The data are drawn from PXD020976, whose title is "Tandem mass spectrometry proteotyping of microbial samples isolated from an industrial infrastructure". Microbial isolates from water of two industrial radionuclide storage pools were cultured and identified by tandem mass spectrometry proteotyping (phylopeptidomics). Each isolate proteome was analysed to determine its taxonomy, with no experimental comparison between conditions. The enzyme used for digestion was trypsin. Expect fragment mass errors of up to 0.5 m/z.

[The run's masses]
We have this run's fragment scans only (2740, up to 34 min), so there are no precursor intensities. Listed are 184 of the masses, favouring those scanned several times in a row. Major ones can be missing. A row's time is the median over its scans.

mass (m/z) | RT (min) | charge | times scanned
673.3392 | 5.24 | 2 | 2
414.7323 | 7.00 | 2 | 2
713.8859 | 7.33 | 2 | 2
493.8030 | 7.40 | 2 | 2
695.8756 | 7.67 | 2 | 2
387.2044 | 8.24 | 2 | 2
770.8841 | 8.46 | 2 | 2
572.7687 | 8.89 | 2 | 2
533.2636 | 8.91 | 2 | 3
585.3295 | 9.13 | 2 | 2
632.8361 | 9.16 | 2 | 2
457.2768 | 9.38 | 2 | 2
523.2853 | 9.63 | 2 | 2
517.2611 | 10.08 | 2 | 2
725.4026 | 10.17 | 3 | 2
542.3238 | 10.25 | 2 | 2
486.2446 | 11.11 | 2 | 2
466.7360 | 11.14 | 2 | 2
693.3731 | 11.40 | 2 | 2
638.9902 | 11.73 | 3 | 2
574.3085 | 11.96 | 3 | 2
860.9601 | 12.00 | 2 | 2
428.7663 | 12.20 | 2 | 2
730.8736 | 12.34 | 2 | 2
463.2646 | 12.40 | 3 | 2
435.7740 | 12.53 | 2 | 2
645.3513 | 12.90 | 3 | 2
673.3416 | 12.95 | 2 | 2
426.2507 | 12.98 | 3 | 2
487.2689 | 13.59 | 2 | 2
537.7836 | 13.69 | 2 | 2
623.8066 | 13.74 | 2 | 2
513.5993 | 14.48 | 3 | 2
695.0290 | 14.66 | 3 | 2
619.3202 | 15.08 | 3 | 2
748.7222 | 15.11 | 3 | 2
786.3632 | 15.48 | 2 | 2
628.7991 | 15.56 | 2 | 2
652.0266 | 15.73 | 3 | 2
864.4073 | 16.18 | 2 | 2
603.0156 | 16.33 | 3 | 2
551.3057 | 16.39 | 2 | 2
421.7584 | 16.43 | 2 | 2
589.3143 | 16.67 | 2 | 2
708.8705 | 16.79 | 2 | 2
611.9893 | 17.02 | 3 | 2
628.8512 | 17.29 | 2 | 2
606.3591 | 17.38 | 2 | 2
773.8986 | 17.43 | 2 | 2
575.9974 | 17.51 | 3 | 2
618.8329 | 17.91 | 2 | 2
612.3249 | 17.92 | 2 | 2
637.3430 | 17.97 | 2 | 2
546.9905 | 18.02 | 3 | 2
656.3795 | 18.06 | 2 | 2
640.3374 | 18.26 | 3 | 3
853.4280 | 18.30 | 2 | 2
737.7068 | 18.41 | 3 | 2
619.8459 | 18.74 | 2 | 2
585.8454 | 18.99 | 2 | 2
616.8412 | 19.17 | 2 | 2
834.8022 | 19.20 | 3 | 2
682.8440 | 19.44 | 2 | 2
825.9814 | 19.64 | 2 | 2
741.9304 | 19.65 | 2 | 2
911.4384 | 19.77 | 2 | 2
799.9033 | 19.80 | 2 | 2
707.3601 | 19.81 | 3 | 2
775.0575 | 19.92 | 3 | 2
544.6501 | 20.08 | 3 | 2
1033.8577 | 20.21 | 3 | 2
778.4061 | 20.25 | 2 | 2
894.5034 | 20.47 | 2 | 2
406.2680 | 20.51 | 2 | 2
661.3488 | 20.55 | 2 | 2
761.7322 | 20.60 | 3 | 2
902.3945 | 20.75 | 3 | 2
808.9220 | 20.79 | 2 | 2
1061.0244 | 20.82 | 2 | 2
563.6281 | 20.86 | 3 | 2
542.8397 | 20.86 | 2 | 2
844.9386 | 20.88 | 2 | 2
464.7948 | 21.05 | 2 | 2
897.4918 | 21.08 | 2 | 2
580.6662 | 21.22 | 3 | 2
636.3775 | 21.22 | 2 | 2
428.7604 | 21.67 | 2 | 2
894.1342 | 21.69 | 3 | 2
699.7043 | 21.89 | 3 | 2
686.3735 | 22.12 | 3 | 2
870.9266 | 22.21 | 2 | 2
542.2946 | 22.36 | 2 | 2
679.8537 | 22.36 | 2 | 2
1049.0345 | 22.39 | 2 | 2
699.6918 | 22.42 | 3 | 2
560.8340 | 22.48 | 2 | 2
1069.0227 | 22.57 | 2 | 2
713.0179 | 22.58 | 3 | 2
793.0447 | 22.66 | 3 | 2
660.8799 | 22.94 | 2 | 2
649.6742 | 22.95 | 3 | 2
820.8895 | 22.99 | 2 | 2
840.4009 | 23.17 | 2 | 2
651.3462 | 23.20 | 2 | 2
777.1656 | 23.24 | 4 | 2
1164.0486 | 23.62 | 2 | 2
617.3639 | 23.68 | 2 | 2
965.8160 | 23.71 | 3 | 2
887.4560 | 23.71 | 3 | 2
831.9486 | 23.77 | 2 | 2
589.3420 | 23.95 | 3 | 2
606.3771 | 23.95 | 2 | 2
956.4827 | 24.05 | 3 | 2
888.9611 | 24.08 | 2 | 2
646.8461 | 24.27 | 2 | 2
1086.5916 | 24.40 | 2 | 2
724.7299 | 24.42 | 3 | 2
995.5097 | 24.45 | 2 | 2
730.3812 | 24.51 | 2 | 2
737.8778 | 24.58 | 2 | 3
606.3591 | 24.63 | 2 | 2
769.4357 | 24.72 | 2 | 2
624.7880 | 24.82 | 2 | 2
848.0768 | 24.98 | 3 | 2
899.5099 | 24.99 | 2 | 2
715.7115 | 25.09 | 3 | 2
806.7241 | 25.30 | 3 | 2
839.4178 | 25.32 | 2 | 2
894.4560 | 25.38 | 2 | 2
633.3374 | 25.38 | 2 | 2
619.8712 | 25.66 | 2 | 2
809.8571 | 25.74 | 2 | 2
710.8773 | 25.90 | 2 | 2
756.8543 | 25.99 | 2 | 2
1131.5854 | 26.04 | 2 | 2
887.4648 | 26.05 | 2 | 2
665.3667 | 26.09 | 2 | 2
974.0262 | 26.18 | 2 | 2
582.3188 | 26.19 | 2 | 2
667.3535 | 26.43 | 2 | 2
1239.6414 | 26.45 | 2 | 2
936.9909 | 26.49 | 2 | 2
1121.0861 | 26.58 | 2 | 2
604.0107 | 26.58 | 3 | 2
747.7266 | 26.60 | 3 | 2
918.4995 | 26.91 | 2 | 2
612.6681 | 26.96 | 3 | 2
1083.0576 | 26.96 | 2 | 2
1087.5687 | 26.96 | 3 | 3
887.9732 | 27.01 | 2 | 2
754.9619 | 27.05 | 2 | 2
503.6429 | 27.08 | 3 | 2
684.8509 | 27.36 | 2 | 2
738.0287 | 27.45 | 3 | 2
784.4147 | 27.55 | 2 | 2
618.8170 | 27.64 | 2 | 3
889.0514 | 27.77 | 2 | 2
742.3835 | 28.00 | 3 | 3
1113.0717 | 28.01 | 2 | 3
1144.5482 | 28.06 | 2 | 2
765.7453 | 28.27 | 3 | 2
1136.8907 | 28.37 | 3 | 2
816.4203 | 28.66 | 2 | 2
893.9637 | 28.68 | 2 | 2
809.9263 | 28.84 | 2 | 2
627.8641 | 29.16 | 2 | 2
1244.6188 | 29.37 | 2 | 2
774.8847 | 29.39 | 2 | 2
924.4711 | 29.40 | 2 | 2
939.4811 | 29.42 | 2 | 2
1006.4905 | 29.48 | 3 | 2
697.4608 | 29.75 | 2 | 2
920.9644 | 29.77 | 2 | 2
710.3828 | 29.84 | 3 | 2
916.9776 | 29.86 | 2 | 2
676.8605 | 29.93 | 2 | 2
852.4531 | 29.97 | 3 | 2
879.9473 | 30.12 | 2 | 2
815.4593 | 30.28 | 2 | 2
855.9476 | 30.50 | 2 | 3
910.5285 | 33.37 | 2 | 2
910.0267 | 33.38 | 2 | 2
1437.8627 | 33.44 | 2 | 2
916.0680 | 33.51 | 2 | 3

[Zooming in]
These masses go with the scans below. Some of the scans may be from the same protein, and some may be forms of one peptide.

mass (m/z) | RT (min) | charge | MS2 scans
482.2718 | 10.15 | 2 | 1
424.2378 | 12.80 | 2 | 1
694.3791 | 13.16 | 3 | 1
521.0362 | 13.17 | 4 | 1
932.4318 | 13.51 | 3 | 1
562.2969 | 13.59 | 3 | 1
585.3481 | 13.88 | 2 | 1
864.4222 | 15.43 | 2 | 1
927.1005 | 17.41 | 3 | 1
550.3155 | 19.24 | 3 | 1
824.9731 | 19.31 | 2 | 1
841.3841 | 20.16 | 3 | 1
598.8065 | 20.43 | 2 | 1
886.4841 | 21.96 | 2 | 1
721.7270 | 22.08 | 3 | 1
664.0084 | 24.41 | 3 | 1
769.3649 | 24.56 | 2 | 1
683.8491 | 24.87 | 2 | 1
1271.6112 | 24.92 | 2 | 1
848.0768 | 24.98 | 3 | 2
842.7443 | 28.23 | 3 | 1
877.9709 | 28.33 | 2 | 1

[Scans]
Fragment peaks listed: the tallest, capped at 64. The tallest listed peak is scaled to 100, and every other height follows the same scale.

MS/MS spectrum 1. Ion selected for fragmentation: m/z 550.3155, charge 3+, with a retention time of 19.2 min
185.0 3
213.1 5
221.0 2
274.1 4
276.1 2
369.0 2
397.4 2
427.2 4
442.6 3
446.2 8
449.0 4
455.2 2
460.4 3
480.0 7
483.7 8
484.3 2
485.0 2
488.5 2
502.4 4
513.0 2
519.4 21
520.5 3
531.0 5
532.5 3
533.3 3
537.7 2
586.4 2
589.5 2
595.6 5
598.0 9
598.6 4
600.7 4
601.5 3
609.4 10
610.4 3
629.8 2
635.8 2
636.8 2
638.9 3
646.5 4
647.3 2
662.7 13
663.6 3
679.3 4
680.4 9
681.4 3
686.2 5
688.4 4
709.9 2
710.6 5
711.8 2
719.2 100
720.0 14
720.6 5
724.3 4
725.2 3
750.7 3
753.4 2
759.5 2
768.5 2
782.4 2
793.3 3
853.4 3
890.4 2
Sequence: LVLEVAQHLGESVVR (99%)
Peak labels: 213.1 b2, 274.1 y2, 460.4 y4, 502.4 b9 2+, 531.0 b10 2+, 598.0 y11 2+, 638.9 b12 2+, 662.7 y12 2+, 688.4 b13 2+, 719.2 y13 2+, 753.4 b7, 759.5 y7

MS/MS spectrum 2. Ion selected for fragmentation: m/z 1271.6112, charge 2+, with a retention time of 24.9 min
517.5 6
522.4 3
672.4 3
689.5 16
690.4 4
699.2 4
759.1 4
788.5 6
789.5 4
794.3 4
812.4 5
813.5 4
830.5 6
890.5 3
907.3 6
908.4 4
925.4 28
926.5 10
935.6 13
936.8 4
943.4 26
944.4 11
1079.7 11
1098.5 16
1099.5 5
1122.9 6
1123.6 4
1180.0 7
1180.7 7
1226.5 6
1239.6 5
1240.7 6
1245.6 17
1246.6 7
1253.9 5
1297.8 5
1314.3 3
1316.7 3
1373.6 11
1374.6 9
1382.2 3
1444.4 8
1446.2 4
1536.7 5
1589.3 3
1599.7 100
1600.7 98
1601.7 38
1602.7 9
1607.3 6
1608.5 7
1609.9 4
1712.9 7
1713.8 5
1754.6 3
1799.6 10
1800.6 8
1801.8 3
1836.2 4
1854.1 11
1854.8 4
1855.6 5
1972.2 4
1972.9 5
Sequence: AILSGEGDSLPEGAFYM[Oxidation]VGDLASAR (99%)
Peak labels: 672.4 y7-NH3, 689.5 y7, 690.4 y7 iso1, 788.5 y8, 789.5 y8 iso1, 812.4 b9-H2O, 830.5 b9, 925.4 b10-H2O, 926.5 b10-H2O iso1, 935.6 y9, 936.8 y9 iso1, 943.4 b10, 944.4 b10 iso1, 1079.7 y21 2+, 1098.5 y10, 1099.5 y10 iso1, 1122.9 y22 2+, 1226.5 b13, 1245.6 y11, 1246.6 y11 iso1, 1316.7 y12, 1373.6 y13, 1374.6 y13 iso1, 1444.4 b15, 1599.7 y15, 1600.7 y15 iso1, 1712.9 y16, 1713.8 y16 iso1, 1754.6 b17, 1799.6 y17, 1800.6 y17 iso1, 1854.1 b18

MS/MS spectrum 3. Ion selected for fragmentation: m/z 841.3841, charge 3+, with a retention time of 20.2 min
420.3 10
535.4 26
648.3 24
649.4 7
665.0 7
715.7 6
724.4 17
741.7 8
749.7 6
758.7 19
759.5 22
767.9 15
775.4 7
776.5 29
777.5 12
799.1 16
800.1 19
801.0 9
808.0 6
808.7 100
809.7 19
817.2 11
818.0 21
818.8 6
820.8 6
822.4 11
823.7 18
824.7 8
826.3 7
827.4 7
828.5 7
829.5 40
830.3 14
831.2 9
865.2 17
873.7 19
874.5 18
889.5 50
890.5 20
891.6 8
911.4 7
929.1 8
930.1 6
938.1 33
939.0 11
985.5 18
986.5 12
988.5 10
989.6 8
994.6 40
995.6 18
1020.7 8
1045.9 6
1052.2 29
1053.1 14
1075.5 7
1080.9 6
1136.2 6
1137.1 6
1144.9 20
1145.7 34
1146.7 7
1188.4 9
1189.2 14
Sequence: EGNDLYHEMQETSVIQLDGESK (99%)
Peak labels: 420.3 y4, 535.4 y5, 648.3 y6, 649.4 y6 iso1, 665.0 b11-H2O 2+, 724.4 b12 2+, 741.7 y19 3+, 767.9 b13 2+, 776.5 y7, 777.5 y7 iso1, 808.7 b14-H2O 2+, 829.5 b7, 865.2 b15-H2O 2+, 889.5 y8, 890.5 y8 iso1, 929.1 b16-H2O 2+, 938.1 b16 2+, 985.5 b17-H2O 2+, 988.5 y9, 994.6 b17 2+, 1052.2 b18 2+, 1075.5 y10, 1080.9 b19 2+, 1136.2 b20-H2O 2+, 1144.9 b20 2+

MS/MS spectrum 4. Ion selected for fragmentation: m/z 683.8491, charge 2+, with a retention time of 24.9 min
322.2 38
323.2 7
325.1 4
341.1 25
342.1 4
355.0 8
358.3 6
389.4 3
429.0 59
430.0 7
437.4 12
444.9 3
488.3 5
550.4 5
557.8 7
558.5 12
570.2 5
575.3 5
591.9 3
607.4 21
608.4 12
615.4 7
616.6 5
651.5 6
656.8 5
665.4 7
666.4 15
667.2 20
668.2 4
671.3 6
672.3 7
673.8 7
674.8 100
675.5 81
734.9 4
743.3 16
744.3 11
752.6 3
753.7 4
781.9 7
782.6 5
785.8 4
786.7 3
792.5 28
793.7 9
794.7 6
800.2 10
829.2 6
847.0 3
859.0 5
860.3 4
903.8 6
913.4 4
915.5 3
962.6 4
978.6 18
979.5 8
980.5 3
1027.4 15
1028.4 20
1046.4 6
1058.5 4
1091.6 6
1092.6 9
Sequence: QFLWNAGLDFR (99%)
Peak labels: 322.2 y2, 389.4 b3, 437.4 y3, 550.4 y4, 607.4 y5, 674.8 parent-H2O 2+, 792.5 y7, 793.7 y7 iso1, 978.6 y8, 979.5 y8 iso1, 1091.6 y9

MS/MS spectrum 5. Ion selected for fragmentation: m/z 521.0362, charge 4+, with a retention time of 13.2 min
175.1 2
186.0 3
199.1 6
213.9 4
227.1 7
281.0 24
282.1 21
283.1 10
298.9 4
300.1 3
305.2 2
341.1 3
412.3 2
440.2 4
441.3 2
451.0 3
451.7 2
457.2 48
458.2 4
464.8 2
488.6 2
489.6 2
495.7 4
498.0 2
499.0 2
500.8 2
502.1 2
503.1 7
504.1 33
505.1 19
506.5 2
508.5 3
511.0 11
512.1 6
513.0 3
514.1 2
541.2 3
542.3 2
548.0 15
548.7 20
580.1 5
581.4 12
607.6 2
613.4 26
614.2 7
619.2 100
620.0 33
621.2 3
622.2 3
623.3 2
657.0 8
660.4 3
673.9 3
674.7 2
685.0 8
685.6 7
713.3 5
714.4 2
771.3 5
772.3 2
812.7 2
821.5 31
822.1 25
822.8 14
Sequence: IINVTGDPIDERGPIKTDK (99%)
Peak labels: 199.1 a2, 227.1 b2, 341.1 b3, 440.2 b4, 441.3 b4 iso1, 457.2 y12 3+, 511.0 b10-H2O 2+, 541.2 b5, 548.0 y15 3+, 581.4 b6-NH3 or y16 3+, 619.2 y17 3+, 685.0 y12 2+, 713.3 b7, 714.4 b7 iso1, 821.5 y15 2+

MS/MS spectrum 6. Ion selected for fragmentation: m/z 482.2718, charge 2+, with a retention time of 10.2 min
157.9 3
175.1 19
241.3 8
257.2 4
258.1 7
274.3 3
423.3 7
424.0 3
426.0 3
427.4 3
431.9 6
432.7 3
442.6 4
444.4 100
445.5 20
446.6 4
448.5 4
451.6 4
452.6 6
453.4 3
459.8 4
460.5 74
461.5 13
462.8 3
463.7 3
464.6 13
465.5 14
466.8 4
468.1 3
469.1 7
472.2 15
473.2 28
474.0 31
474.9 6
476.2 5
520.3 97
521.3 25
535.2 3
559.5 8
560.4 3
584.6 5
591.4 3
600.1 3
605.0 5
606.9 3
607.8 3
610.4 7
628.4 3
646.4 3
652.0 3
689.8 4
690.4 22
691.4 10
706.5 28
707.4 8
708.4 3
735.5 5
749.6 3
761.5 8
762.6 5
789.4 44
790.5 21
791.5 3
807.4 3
Sequence: TRFDGIVR (99%)
Peak labels: 175.1 y1, 241.3 b2-NH3, 257.2 y2-NH3, 258.1 b2, 274.3 y2, 444.4 y4, 445.5 y4 iso1, 473.2 parent-H2O 2+, 520.3 b4, 521.3 b4 iso1, 559.5 y5, 690.4 b6, 691.4 b6 iso1, 706.5 y6, 707.4 y6 iso1, 761.5 a7, 789.4 b7, 790.5 b7 iso1

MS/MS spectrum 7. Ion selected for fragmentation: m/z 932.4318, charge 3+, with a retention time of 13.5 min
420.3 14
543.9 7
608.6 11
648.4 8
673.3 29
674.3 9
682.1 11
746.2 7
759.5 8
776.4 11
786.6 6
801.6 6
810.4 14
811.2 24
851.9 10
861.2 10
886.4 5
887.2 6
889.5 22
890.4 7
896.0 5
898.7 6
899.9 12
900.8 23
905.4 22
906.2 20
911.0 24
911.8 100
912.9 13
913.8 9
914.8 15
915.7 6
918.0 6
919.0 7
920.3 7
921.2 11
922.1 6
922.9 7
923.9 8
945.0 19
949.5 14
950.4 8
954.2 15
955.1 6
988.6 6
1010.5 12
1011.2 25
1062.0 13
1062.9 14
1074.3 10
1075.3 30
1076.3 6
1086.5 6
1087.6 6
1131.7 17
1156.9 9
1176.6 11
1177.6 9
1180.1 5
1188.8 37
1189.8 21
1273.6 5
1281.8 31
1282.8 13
Against scan 3, this peptide measures about 273.14 Da heavier. Recurring here: scan 3's y4, y6, y7, y8 and y9. Moved by the same mass, divided by the ion's charge: that scan's b18 2+ to 1188.8 (b20 2+ here), b20 2+ to 1281.8 (b22 2+ here).
Sequence: TREGNDLYHEM[Oxidation]QETSVIQLDGESK (99%)
Peak labels: 420.3 y4, 543.9 b9 2+, 648.4 y6, 673.3 b6, 674.3 b6 iso1, 776.4 y7, 810.4 b13 2+, 851.9 b14-H2O 2+, 889.5 y8, 890.4 y8 iso1, 923.9 y16 2+, 945.0 b16-H2O 2+, 949.5 b8, 950.4 b8 iso1, 954.2 b16 2+, 988.6 y9, 1010.5 b17 2+, 1062.0 y18 2+, 1086.5 b9, 1176.6 y11, 1177.6 y11 iso1, 1188.8 b20 2+, 1281.8 b22 2+

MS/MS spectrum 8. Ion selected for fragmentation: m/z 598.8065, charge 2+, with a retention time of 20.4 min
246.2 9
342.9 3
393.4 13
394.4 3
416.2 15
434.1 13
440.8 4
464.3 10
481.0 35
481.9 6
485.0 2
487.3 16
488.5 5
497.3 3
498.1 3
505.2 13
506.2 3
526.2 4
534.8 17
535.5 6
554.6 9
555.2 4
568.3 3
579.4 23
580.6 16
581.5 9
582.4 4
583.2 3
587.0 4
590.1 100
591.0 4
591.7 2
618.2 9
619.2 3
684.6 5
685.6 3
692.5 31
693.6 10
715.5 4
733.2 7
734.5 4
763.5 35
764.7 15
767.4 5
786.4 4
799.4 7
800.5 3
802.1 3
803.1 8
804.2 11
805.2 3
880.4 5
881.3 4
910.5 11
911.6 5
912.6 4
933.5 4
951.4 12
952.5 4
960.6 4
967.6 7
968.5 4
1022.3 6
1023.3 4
Sequence: GATGFALDAFAR (99%)
Peak labels: 246.2 y2, 393.4 y3, 394.4 y3 iso1, 416.2 b5-H2O, 434.1 b5, 464.3 y4, 487.3 b6-H2O, 488.5 b6-H2O iso1, 505.2 b6, 506.2 b6 iso1, 534.8 y10 2+, 579.4 y5, 590.1 parent-H2O 2+, 618.2 b7, 619.2 b7 iso1, 692.5 y6, 693.6 y6 iso1, 715.5 b8-H2O, 763.5 y7, 764.7 y7 iso1, 786.4 b9-H2O, 804.2 b9, 805.2 b9 iso1, 910.5 y8, 911.6 y8 iso1, 933.5 b10-H2O, 951.4 b10, 952.5 b10 iso1, 967.6 y9, 968.5 y9 iso1

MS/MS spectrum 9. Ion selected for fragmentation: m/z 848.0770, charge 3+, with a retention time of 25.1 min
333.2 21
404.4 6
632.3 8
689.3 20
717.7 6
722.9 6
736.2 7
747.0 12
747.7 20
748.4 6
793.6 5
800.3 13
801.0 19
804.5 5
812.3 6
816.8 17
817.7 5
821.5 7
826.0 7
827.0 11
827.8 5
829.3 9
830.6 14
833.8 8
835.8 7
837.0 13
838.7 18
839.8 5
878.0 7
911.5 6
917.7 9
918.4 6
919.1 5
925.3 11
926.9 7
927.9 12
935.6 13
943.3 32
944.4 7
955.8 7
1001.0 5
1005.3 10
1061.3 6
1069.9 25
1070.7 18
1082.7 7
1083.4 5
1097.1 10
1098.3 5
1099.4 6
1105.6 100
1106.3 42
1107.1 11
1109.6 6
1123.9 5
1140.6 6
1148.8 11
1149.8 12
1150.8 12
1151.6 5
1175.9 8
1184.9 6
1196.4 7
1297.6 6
The same neutral mass as scan 2, at another charge and at about the same time. The peaks in common include scan 2's b9, b10, y7 and y9.
Sequence: AILSGEGDSLPEGAFYM[Oxidation]VGDLASAR (90%)
Peak labels: 333.2 y3, 404.4 y4, 632.3 y6, 689.3 y7, 722.9 b15 2+, 800.3 y15 2+, 804.5 b16 2+, 812.3 b9-H2O, 830.6 b9, 878.0 b17 2+, 927.9 b18 2+, 935.6 y9, 943.3 b10, 944.4 b10 iso1, 1069.9 b21 2+, 1105.6 b22 2+, 1297.6 b14

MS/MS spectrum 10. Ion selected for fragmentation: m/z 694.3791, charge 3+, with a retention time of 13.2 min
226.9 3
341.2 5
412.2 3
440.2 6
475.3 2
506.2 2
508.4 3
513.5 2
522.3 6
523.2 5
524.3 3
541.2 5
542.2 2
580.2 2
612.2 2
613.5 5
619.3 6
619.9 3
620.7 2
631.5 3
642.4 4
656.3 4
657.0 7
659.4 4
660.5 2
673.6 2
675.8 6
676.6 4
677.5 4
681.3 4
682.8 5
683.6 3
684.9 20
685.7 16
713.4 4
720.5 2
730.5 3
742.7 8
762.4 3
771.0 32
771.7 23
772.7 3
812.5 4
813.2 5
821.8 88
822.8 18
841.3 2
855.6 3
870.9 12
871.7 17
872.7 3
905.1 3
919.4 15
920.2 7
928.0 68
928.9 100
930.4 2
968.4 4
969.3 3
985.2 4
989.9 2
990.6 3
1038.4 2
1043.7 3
Same neutral mass as scan 5, at another charge and at about the same time. Shared peaks include scan 5's b3, b4, b5, b7, y12 2+ and y15 2+.
Sequence: IINVTGDPIDERGPIKTDK (99%)
Peak labels: 341.2 b3, 440.2 b4, 522.3 y9 2+, 541.2 b5, 684.9 y12 2+, 713.4 b7, 742.7 y13 2+, 771.0 y14 2+, 821.8 y15 2+, 870.9 y16 2+, 919.4 y17-NH3 2+ or y17-H2O 2+, 928.0 y17 2+, 1038.4 b10

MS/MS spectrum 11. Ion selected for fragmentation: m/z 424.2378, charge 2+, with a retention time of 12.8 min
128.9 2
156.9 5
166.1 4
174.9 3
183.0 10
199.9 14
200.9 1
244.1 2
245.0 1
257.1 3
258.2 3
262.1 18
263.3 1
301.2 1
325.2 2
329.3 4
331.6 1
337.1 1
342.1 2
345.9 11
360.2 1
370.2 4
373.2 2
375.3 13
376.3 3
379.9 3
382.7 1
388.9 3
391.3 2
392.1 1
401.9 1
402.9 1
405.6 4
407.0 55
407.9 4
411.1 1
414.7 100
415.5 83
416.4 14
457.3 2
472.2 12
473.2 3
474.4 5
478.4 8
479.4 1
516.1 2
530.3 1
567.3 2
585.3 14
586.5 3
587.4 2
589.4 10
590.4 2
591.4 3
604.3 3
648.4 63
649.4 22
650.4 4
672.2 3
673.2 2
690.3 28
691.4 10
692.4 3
Sequence: AQGLSFPK (85%)
Peak labels: 183.0 b2-NH3, 199.9 b2, 244.1 y2, 257.1 b3, 370.2 b4, 373.2 y3-H2O, 388.9 y7 2+, 391.3 y3, 478.4 y4, 479.4 y4 iso1, 591.4 y5, 604.3 b6, 648.4 y6, 649.4 y6 iso1

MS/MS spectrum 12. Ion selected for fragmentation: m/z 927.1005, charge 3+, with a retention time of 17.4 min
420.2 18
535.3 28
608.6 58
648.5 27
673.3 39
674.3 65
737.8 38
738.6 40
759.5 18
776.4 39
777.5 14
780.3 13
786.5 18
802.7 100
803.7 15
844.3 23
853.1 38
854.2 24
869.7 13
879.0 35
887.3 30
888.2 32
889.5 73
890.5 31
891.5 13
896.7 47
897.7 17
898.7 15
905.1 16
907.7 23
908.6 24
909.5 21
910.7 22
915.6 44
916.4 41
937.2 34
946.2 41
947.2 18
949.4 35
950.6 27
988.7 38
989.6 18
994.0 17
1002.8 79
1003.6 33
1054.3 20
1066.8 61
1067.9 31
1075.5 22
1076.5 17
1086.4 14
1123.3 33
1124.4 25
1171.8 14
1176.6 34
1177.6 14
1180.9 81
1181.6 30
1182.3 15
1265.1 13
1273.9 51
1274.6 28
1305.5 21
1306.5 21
Compared with scan 7, the neutral mass is about 15.99 Da lighter. The peaks in common include that scan's b6, b8, b9, y4, y7, y8, y9 and y11. Shifted by that mass, divided by the ion's charge: that scan's b13 2+ to 802.7, b16 2+ to 946.2, b17 2+ to 1002.8, b20 2+ to 1180.9, b22 2+ to 1273.9.
Sequence: TREGNDLYHEMQETSVIQLDGESK (99%)
Peak labels: 420.2 y4, 535.3 y5, 673.3 b6, 737.8 b12 2+, 776.4 y7, 777.5 y7 iso1, 786.5 b7, 802.7 b13 2+, 853.1 b14 2+, 889.5 y8, 890.5 y8 iso1, 896.7 b15 2+, 916.4 y16 2+, 946.2 b16 2+, 949.4 b8, 950.6 b8 iso1, 988.7 y9, 989.6 y9 iso1, 1002.8 b17 2+, 1054.3 y18 2+, 1066.8 b18 2+, 1075.5 y10, 1076.5 y10 iso1, 1086.4 b9, 1123.3 b19 2+, 1176.6 y11, 1177.6 y11 iso1, 1180.9 b20 2+, 1265.1 b22-NH3 2+ or b22-H2O 2+, 1273.9 b22 2+, 1305.5 y12, 1306.5 y12 iso1

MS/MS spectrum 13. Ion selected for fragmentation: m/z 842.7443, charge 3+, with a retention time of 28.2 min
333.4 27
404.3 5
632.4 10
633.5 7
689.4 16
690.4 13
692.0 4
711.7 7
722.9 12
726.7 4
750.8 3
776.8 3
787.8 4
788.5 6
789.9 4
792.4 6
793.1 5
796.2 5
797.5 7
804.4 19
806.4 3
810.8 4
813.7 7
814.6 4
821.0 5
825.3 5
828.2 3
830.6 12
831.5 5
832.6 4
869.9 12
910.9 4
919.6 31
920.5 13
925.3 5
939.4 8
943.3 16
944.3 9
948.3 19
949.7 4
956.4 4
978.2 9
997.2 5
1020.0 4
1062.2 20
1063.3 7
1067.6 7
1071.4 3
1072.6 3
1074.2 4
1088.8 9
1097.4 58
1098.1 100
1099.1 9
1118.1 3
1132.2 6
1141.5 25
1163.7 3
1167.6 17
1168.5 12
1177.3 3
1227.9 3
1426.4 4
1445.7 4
Relative to scan 2, the neutral mass is about 16.00 Da lighter. Recurring here: scan 2's b9, b10, y7 and y8.
Sequence: AILSGEGDSLPEGAFYMVGDLASAR (99%)
Peak labels: 333.4 y3, 404.3 y4, 632.4 y6, 689.4 y7, 722.9 b15 2+, 788.5 y8, 792.4 y15 2+, 804.4 b16 2+, 830.6 b9, 831.5 b9 iso1, 869.9 b17 2+, 919.6 y9 or b18 2+, 943.3 b10, 944.3 b10 iso1, 948.3 b19 2+, 1062.2 b21 2+, 1088.8 b22-H2O 2+, 1097.4 b22 2+, 1132.2 b23-H2O 2+, 1141.5 b23 2+, 1167.6 b24-H2O 2+

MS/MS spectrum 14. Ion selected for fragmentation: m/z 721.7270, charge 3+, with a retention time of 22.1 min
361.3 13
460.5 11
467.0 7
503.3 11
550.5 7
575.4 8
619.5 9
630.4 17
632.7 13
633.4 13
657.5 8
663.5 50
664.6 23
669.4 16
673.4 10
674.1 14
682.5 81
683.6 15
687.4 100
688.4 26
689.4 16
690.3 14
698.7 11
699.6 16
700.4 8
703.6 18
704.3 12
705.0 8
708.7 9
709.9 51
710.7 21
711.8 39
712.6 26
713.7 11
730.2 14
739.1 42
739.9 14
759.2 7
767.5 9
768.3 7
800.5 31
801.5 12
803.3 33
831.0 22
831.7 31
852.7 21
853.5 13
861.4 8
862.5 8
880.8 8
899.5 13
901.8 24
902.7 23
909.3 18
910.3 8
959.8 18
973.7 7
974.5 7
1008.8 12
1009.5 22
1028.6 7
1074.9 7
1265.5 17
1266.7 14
Sequence: ASTSGVGDGKIYQVIGAVVDVK (99%)
Peak labels: 361.3 y3, 460.5 y4, 503.3 b6, 630.4 y6, 632.7 b13 2+, 669.4 y7-H2O or y20 3+, 682.5 b14 2+, 687.4 y7, 688.4 y7 iso1, 704.3 a9, 739.1 b15 2+, 767.5 b16 2+, 800.5 y8, 801.5 y8 iso1, 803.3 b17 2+, 831.0 y16 2+, 852.7 b18 2+, 880.8 y17 2+, 899.5 y9, 909.3 y18 2+, 959.8 b20 2+, 973.7 b11, 1009.5 b21 2+ or y10-H2O

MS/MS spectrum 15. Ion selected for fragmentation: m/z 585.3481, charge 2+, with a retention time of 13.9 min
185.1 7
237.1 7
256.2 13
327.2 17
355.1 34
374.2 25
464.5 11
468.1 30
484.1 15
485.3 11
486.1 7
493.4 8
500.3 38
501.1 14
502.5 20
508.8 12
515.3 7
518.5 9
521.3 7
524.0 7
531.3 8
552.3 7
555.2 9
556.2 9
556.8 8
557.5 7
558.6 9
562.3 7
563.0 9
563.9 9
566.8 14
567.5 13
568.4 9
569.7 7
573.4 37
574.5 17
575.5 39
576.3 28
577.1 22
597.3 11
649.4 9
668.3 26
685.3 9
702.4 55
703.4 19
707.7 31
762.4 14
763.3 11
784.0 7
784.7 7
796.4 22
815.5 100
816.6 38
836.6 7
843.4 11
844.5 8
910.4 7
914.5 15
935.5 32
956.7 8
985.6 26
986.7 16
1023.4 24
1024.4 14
Sequence: IAAVIEAQNIK (99%)
Peak labels: 185.1 b2, 256.2 b3, 327.2 a4, 355.1 b4, 374.2 y3, 468.1 b5, 485.3 y4-NH3, 493.4 y9 2+, 502.5 y4, 573.4 y5, 574.5 y5 iso1, 597.3 b6, 668.3 b7, 685.3 y6-NH3, 702.4 y6, 703.4 y6 iso1, 796.4 b8, 815.5 y7, 816.6 y7 iso1, 910.4 b9, 914.5 y8, 985.6 y9, 986.7 y9 iso1, 1023.4 b10, 1024.4 b10 iso1

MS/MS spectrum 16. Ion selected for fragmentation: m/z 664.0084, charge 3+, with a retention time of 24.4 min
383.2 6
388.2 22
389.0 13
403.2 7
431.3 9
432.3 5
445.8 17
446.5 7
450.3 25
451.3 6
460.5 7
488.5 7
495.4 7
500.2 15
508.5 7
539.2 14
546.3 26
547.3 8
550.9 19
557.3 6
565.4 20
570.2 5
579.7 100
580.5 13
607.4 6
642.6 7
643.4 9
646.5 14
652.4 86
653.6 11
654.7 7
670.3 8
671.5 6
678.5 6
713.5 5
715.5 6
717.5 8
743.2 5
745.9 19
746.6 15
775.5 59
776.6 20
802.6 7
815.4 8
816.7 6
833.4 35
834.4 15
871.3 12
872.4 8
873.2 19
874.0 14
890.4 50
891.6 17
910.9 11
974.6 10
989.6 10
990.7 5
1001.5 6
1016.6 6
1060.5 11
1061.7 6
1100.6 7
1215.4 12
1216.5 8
Sequence: GISELGIYPAVDPLDSTSR (70%); DIASLGIYPAVDPLDSTSR (25%)
More than one sequence is compatible with the scan.
Peak labels (best match): 388.2 y7 2+, 445.8 y8 2+, 450.3 y4, 451.3 y4 iso1, 495.4 y9 2+, 500.2 b5, 539.2 b6-H2O, 550.9 b11 2+, 557.3 b6, 565.4 y5, 579.7 y11 2+, 670.3 b7, 678.5 y6, 713.5 b14 2+, 717.5 y13 2+, 745.9 y14 2+, 775.5 y7, 776.6 y7 iso1, 802.6 y15 2+, 815.4 b8-H2O, 833.4 b8, 834.4 b8 iso1, 890.4 y8, 891.6 y8 iso1, 910.9 y17 2+, 989.6 y9, 990.7 y9 iso1, 1001.5 b10, 1060.5 y10, 1061.7 y10 iso1, 1100.6 b11

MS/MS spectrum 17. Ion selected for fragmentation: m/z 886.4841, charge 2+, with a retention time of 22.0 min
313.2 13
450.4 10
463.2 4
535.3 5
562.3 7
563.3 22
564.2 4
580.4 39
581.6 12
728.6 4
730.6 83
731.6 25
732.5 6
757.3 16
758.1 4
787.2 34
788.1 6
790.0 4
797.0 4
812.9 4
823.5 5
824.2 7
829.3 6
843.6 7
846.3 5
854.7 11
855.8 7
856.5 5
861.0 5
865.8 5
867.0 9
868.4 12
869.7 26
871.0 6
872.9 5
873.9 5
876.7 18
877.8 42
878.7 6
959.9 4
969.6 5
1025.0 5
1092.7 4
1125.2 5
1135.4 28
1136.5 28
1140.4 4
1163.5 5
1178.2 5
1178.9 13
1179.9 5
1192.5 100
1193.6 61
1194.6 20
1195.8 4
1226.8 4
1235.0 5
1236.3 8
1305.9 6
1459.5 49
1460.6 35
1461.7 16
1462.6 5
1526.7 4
Sequence: QALPGIPANSTLTFDVK (99%)
Peak labels: 313.2 b3, 450.4 b5-NH3, 562.3 b6-H2O, 563.3 b6-NH3, 564.2 b6-NH3 iso1, 580.4 b6, 581.6 b6 iso1, 730.6 y14 2+, 787.2 y15 2+, 823.5 y7, 877.8 parent-H2O 2+, 1163.5 b12, 1192.5 y11, 1193.6 y11 iso1, 1305.9 y12, 1459.5 y14, 1460.6 y14 iso1, 1526.7 b15

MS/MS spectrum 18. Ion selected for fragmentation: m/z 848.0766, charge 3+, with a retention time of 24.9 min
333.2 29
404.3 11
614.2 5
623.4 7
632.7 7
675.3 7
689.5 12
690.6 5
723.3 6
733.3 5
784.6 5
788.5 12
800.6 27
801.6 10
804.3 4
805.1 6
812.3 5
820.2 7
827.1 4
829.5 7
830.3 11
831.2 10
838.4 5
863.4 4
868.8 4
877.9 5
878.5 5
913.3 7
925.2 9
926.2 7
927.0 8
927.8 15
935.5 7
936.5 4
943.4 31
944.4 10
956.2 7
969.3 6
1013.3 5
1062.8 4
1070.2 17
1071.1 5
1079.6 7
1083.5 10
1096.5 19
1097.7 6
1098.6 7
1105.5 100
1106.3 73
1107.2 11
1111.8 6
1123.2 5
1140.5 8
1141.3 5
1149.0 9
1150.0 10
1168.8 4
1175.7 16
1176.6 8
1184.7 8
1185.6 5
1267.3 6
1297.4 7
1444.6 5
The same neutral mass as scan 2, at another charge and at about the same time. Recurring here: scan 2's b10, b15, y7, y8, y9, y10, y21 2+ and y22 2+.
Sequence: AILSGEGDSLPEGAFYM[Oxidation]VGDLASAR (99%)
Peak labels: 333.2 y3, 404.3 y4, 623.4 y11 2+, 689.5 y7, 690.6 y7 iso1, 788.5 y8, 800.6 y15 2+, 830.3 b9, 877.9 b17 2+, 927.8 b18 2+, 935.5 y9, 936.5 y9 iso1, 943.4 b10, 944.4 b10 iso1, 1070.2 b21 2+, 1079.6 y21 2+, 1096.5 b22-H2O 2+, 1098.6 y10, 1105.5 b22 2+, 1123.2 y22 2+, 1149.0 b23 2+, 1175.7 b24-H2O 2+, 1184.7 b24 2+, 1444.6 b15

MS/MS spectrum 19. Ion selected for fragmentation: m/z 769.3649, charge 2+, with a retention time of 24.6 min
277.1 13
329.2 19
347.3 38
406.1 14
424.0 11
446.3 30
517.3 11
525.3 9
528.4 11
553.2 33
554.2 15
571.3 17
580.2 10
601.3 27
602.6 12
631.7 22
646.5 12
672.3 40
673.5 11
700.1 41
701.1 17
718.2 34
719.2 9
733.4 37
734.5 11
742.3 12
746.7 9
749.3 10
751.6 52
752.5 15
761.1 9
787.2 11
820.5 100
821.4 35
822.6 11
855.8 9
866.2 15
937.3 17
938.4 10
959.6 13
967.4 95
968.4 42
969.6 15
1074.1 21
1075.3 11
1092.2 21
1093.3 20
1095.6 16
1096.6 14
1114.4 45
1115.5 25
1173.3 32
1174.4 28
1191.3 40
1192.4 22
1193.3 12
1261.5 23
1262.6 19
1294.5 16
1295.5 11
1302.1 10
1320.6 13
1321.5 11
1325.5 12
Sequence: EFFFFSSEAVEAK (99%)
Peak labels: 277.1 b2, 347.3 y3, 406.1 b3-H2O, 424.0 b3, 446.3 y4, 517.3 y5, 553.2 b4-H2O, 554.2 b4-H2O iso1, 571.3 b4, 646.5 y6, 700.1 b5-H2O, 701.1 b5-H2O iso1, 718.2 b5, 719.2 b5 iso1, 733.4 y7, 734.5 y7 iso1, 787.2 b6-H2O, 820.5 y8, 821.4 y8 iso1, 967.4 y9, 968.4 y9 iso1, 1092.2 b9, 1114.4 y10, 1115.5 y10 iso1, 1191.3 b10, 1192.4 b10 iso1, 1261.5 y11, 1262.6 y11 iso1, 1320.6 b11, 1321.5 b11 iso1

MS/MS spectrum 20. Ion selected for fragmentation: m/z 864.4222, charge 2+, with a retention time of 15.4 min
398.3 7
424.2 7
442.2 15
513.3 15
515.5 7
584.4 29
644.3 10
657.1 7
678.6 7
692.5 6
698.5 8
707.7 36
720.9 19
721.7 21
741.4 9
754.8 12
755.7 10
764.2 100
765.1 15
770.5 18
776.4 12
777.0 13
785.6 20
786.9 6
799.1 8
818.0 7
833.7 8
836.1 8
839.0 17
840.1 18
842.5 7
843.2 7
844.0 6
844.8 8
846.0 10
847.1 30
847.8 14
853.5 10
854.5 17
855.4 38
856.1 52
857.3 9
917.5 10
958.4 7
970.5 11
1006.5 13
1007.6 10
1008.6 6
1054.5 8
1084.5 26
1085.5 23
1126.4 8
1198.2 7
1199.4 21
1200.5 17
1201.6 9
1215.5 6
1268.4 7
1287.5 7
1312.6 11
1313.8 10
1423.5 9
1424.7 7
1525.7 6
Sequence: SAEGALDNISWAAHTGK (99%)
Peak labels: 398.3 b5-H2O, 424.2 y4-H2O, 442.2 y4, 513.3 y5, 584.4 y6, 644.3 b7, 657.1 y12 2+, 692.5 y13 2+, 720.9 y14 2+, 741.4 b8-NH3, 770.5 y7, 785.6 y15 2+, 853.5 b9-H2O, 854.5 b9-NH3, 855.4 parent-H2O 2+, 958.4 b10, 970.5 y9, 1084.5 y10, 1126.4 b11-H2O, 1199.4 y11, 1200.5 y11 iso1, 1215.5 b12, 1268.4 b13-H2O, 1312.6 y12

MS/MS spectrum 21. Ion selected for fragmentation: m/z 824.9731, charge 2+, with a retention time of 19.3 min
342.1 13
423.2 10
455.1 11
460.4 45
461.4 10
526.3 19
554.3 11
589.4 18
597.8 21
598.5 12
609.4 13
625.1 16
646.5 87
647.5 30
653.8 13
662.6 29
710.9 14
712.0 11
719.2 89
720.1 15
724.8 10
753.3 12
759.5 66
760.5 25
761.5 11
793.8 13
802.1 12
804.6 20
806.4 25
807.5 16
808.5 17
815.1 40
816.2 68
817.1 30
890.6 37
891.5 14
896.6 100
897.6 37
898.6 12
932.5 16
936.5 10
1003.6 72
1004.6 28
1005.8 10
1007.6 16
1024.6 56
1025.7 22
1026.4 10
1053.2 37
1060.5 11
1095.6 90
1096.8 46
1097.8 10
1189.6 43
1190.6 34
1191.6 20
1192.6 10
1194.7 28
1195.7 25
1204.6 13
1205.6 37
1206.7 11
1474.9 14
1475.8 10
The same neutral mass as scan 1, at another charge and at about the same time. Recurring here: scan 1's y4, y7, y11 2+, y12 2+ and y13 2+.
Sequence: LVLEVAQHLGESVVR (99%)
Peak labels: 455.1 b4, 460.4 y4, 461.4 y4 iso1, 526.3 a5, 554.3 b5, 589.4 y5, 597.8 y11 2+, 646.5 y6, 647.5 y6 iso1, 662.6 y12 2+, 719.2 y13 2+, 759.5 y7, 760.5 y7 iso1, 816.2 parent-H2O 2+, 890.6 b8, 891.5 b8 iso1, 896.6 y8, 897.6 y8 iso1, 1003.6 b9, 1004.6 b9 iso1, 1007.6 y9-NH3, 1024.6 y9, 1025.7 y9 iso1, 1060.5 b10, 1095.6 y10, 1096.8 y10 iso1, 1189.6 b11, 1190.6 b11 iso1, 1194.7 y11, 1195.7 y11 iso1, 1474.9 b14, 1475.8 b14 iso1

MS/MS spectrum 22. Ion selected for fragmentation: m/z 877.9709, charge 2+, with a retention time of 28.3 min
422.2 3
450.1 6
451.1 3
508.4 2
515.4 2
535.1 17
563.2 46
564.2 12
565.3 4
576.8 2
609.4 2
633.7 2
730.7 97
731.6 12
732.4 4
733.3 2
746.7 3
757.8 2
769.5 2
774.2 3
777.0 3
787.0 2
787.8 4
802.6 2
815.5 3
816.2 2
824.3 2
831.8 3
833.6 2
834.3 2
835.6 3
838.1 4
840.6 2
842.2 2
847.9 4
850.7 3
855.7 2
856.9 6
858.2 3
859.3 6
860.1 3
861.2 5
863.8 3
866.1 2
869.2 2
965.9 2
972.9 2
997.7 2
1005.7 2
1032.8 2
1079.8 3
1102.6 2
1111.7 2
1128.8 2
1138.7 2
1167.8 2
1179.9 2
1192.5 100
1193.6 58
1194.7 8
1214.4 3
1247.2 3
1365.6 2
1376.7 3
Against scan 17, the neutral mass is about 17.03 Da lighter. Shared peaks include that scan's y11 and y14 2+. Shifted by that mass: that scan's b6 to 563.2.
Sequence: [Gln->pyro-Glu]-QALPGIPANSTLTFDVK (90%)
Peak labels: 422.2 a5, 450.1 b5, 535.1 a6, 563.2 b6, 564.2 b6 iso1, 609.4 y5, 730.7 y14 2+, 1192.5 y11, 1193.6 y11 iso1, 1376.7 b14-H2O

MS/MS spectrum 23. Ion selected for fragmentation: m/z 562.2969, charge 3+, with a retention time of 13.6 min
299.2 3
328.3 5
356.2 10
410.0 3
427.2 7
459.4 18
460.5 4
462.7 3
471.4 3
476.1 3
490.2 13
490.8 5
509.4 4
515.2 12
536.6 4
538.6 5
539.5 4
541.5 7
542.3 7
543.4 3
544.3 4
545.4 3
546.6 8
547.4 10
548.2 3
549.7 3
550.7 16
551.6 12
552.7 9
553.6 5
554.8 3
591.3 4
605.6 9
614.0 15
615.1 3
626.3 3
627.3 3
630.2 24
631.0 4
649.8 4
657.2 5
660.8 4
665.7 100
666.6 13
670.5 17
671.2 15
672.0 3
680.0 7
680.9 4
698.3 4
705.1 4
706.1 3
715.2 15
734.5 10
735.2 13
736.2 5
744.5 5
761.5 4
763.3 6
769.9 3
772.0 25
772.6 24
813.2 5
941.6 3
Sequence: AANVAERDNWVAQIK (99%)
Peak labels: 356.2 b4, 427.2 b5, 459.4 y4, 460.5 y4 iso1, 515.2 y13 3+, 614.0 b11 2+, 630.2 y10 2+, 665.7 y11 2+, 715.2 y12 2+, 744.5 y6, 769.9 b14 2+, 772.0 y13 2+, 941.6 b9

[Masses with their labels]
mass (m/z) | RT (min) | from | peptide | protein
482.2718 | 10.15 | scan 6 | TRFDGIVR | 60S ribosomal protein L11 (A0A162L0E7)
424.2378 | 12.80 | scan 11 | AQGLSFPK | Pleckstrin-domain containing protein (A0A168KEV2)
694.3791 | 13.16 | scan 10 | IINVTGDPIDERGPIKTDK | ATP synthase subunit beta (A0A168GC89)
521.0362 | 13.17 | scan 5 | IINVTGDPIDERGPIKTDK | ATP synthase subunit beta (A0A168GC89)
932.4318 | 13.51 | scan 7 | TREGNDLYHEM[Oxidation]QETSVIQLDGESK | ATP synthase subunit beta (A0A168GC89)
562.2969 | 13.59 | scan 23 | AANVAERDNWVAQIK | Pleckstrin-domain containing protein (A0A168KEV2)
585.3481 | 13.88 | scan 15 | IAAVIEAQNIK | Cell division control protein 12 (A0A162KMS6)
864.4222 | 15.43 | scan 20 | SAEGALDNISWAAHTGK | Pleckstrin-domain containing protein (A0A168KEV2)
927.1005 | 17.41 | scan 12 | TREGNDLYHEMQETSVIQLDGESK | ATP synthase subunit beta (A0A168GC89)
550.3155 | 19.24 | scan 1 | LVLEVAQHLGESVVR | ATP synthase subunit beta (A0A168GC89)
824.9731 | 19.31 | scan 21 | LVLEVAQHLGESVVR | ATP synthase subunit beta (A0A168GC89)
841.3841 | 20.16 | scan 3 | EGNDLYHEMQETSVIQLDGESK | ATP synthase subunit beta (A0A168GC89)
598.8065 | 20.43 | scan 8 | GATGFALDAFAR | Probable Xaa-Pro aminopeptidase P (A0A168CXJ0)
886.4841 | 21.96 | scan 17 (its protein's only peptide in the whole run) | QALPGIPANSTLTFDVK | FK506-binding protein (A0A162KQF4) (rests on one peptide)
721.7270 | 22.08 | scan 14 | ASTSGVGDGKIYQVIGAVVDVK | ATP synthase subunit beta (A0A168GC89)
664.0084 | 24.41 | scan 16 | GISELGIYPAVDPLDSTSR (uncertain) | ATP synthase subunit beta (A0A168GC89), if the peptide is right
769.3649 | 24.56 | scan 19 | EFFFFSSEAVEAK | Pleckstrin-domain containing protein (A0A168KEV2)
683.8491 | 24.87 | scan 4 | QFLWNAGLDFR | Probable Xaa-Pro aminopeptidase P (A0A168CXJ0)
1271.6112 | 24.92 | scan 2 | AILSGEGDSLPEGAFYM[Oxidation]VGDLASAR | ATP synthase subunit beta (A0A168GC89)
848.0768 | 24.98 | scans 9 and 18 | AILSGEGDSLPEGAFYM[Oxidation]VGDLASAR | ATP synthase subunit beta (A0A168GC89)
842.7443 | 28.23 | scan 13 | AILSGEGDSLPEGAFYMVGDLASAR | ATP synthase subunit beta (A0A168GC89)
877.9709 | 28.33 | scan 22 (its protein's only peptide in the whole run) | [Gln->pyro-Glu]-QALPGIPANSTLTFDVK | FK506-binding protein (A0A162KQF4) (rests on one peptide)

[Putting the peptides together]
- Scans 1, 2, 3, 5, 7, 9, 10, 12, 13, 14, 18 and 21: 6 peptides of ATP synthase subunit beta (LEL_05987, A0A168GC89, Akanthomyces lecanii). These scans cover residues 40-61, 83-97, 132-150, 228-251 and 480-504 of its 517 residues. Scan 16 may belong here too.
- Scans 4 and 8: 2 peptides of Probable Xaa-Pro aminopeptidase P (LEL_09153, A0A168CXJ0, Akanthomyces lecanii). These scans cover residues 448-470 of its 604 residues.
- Scans 11, 19, 20 and 23: 4 peptides of Pleckstrin-domain containing protein (LEL_01145, A0A168KEV2, Akanthomyces lecanii). These scans cover residues 78-85, 92-104, 115-131 and 174-188 of its 516 residues.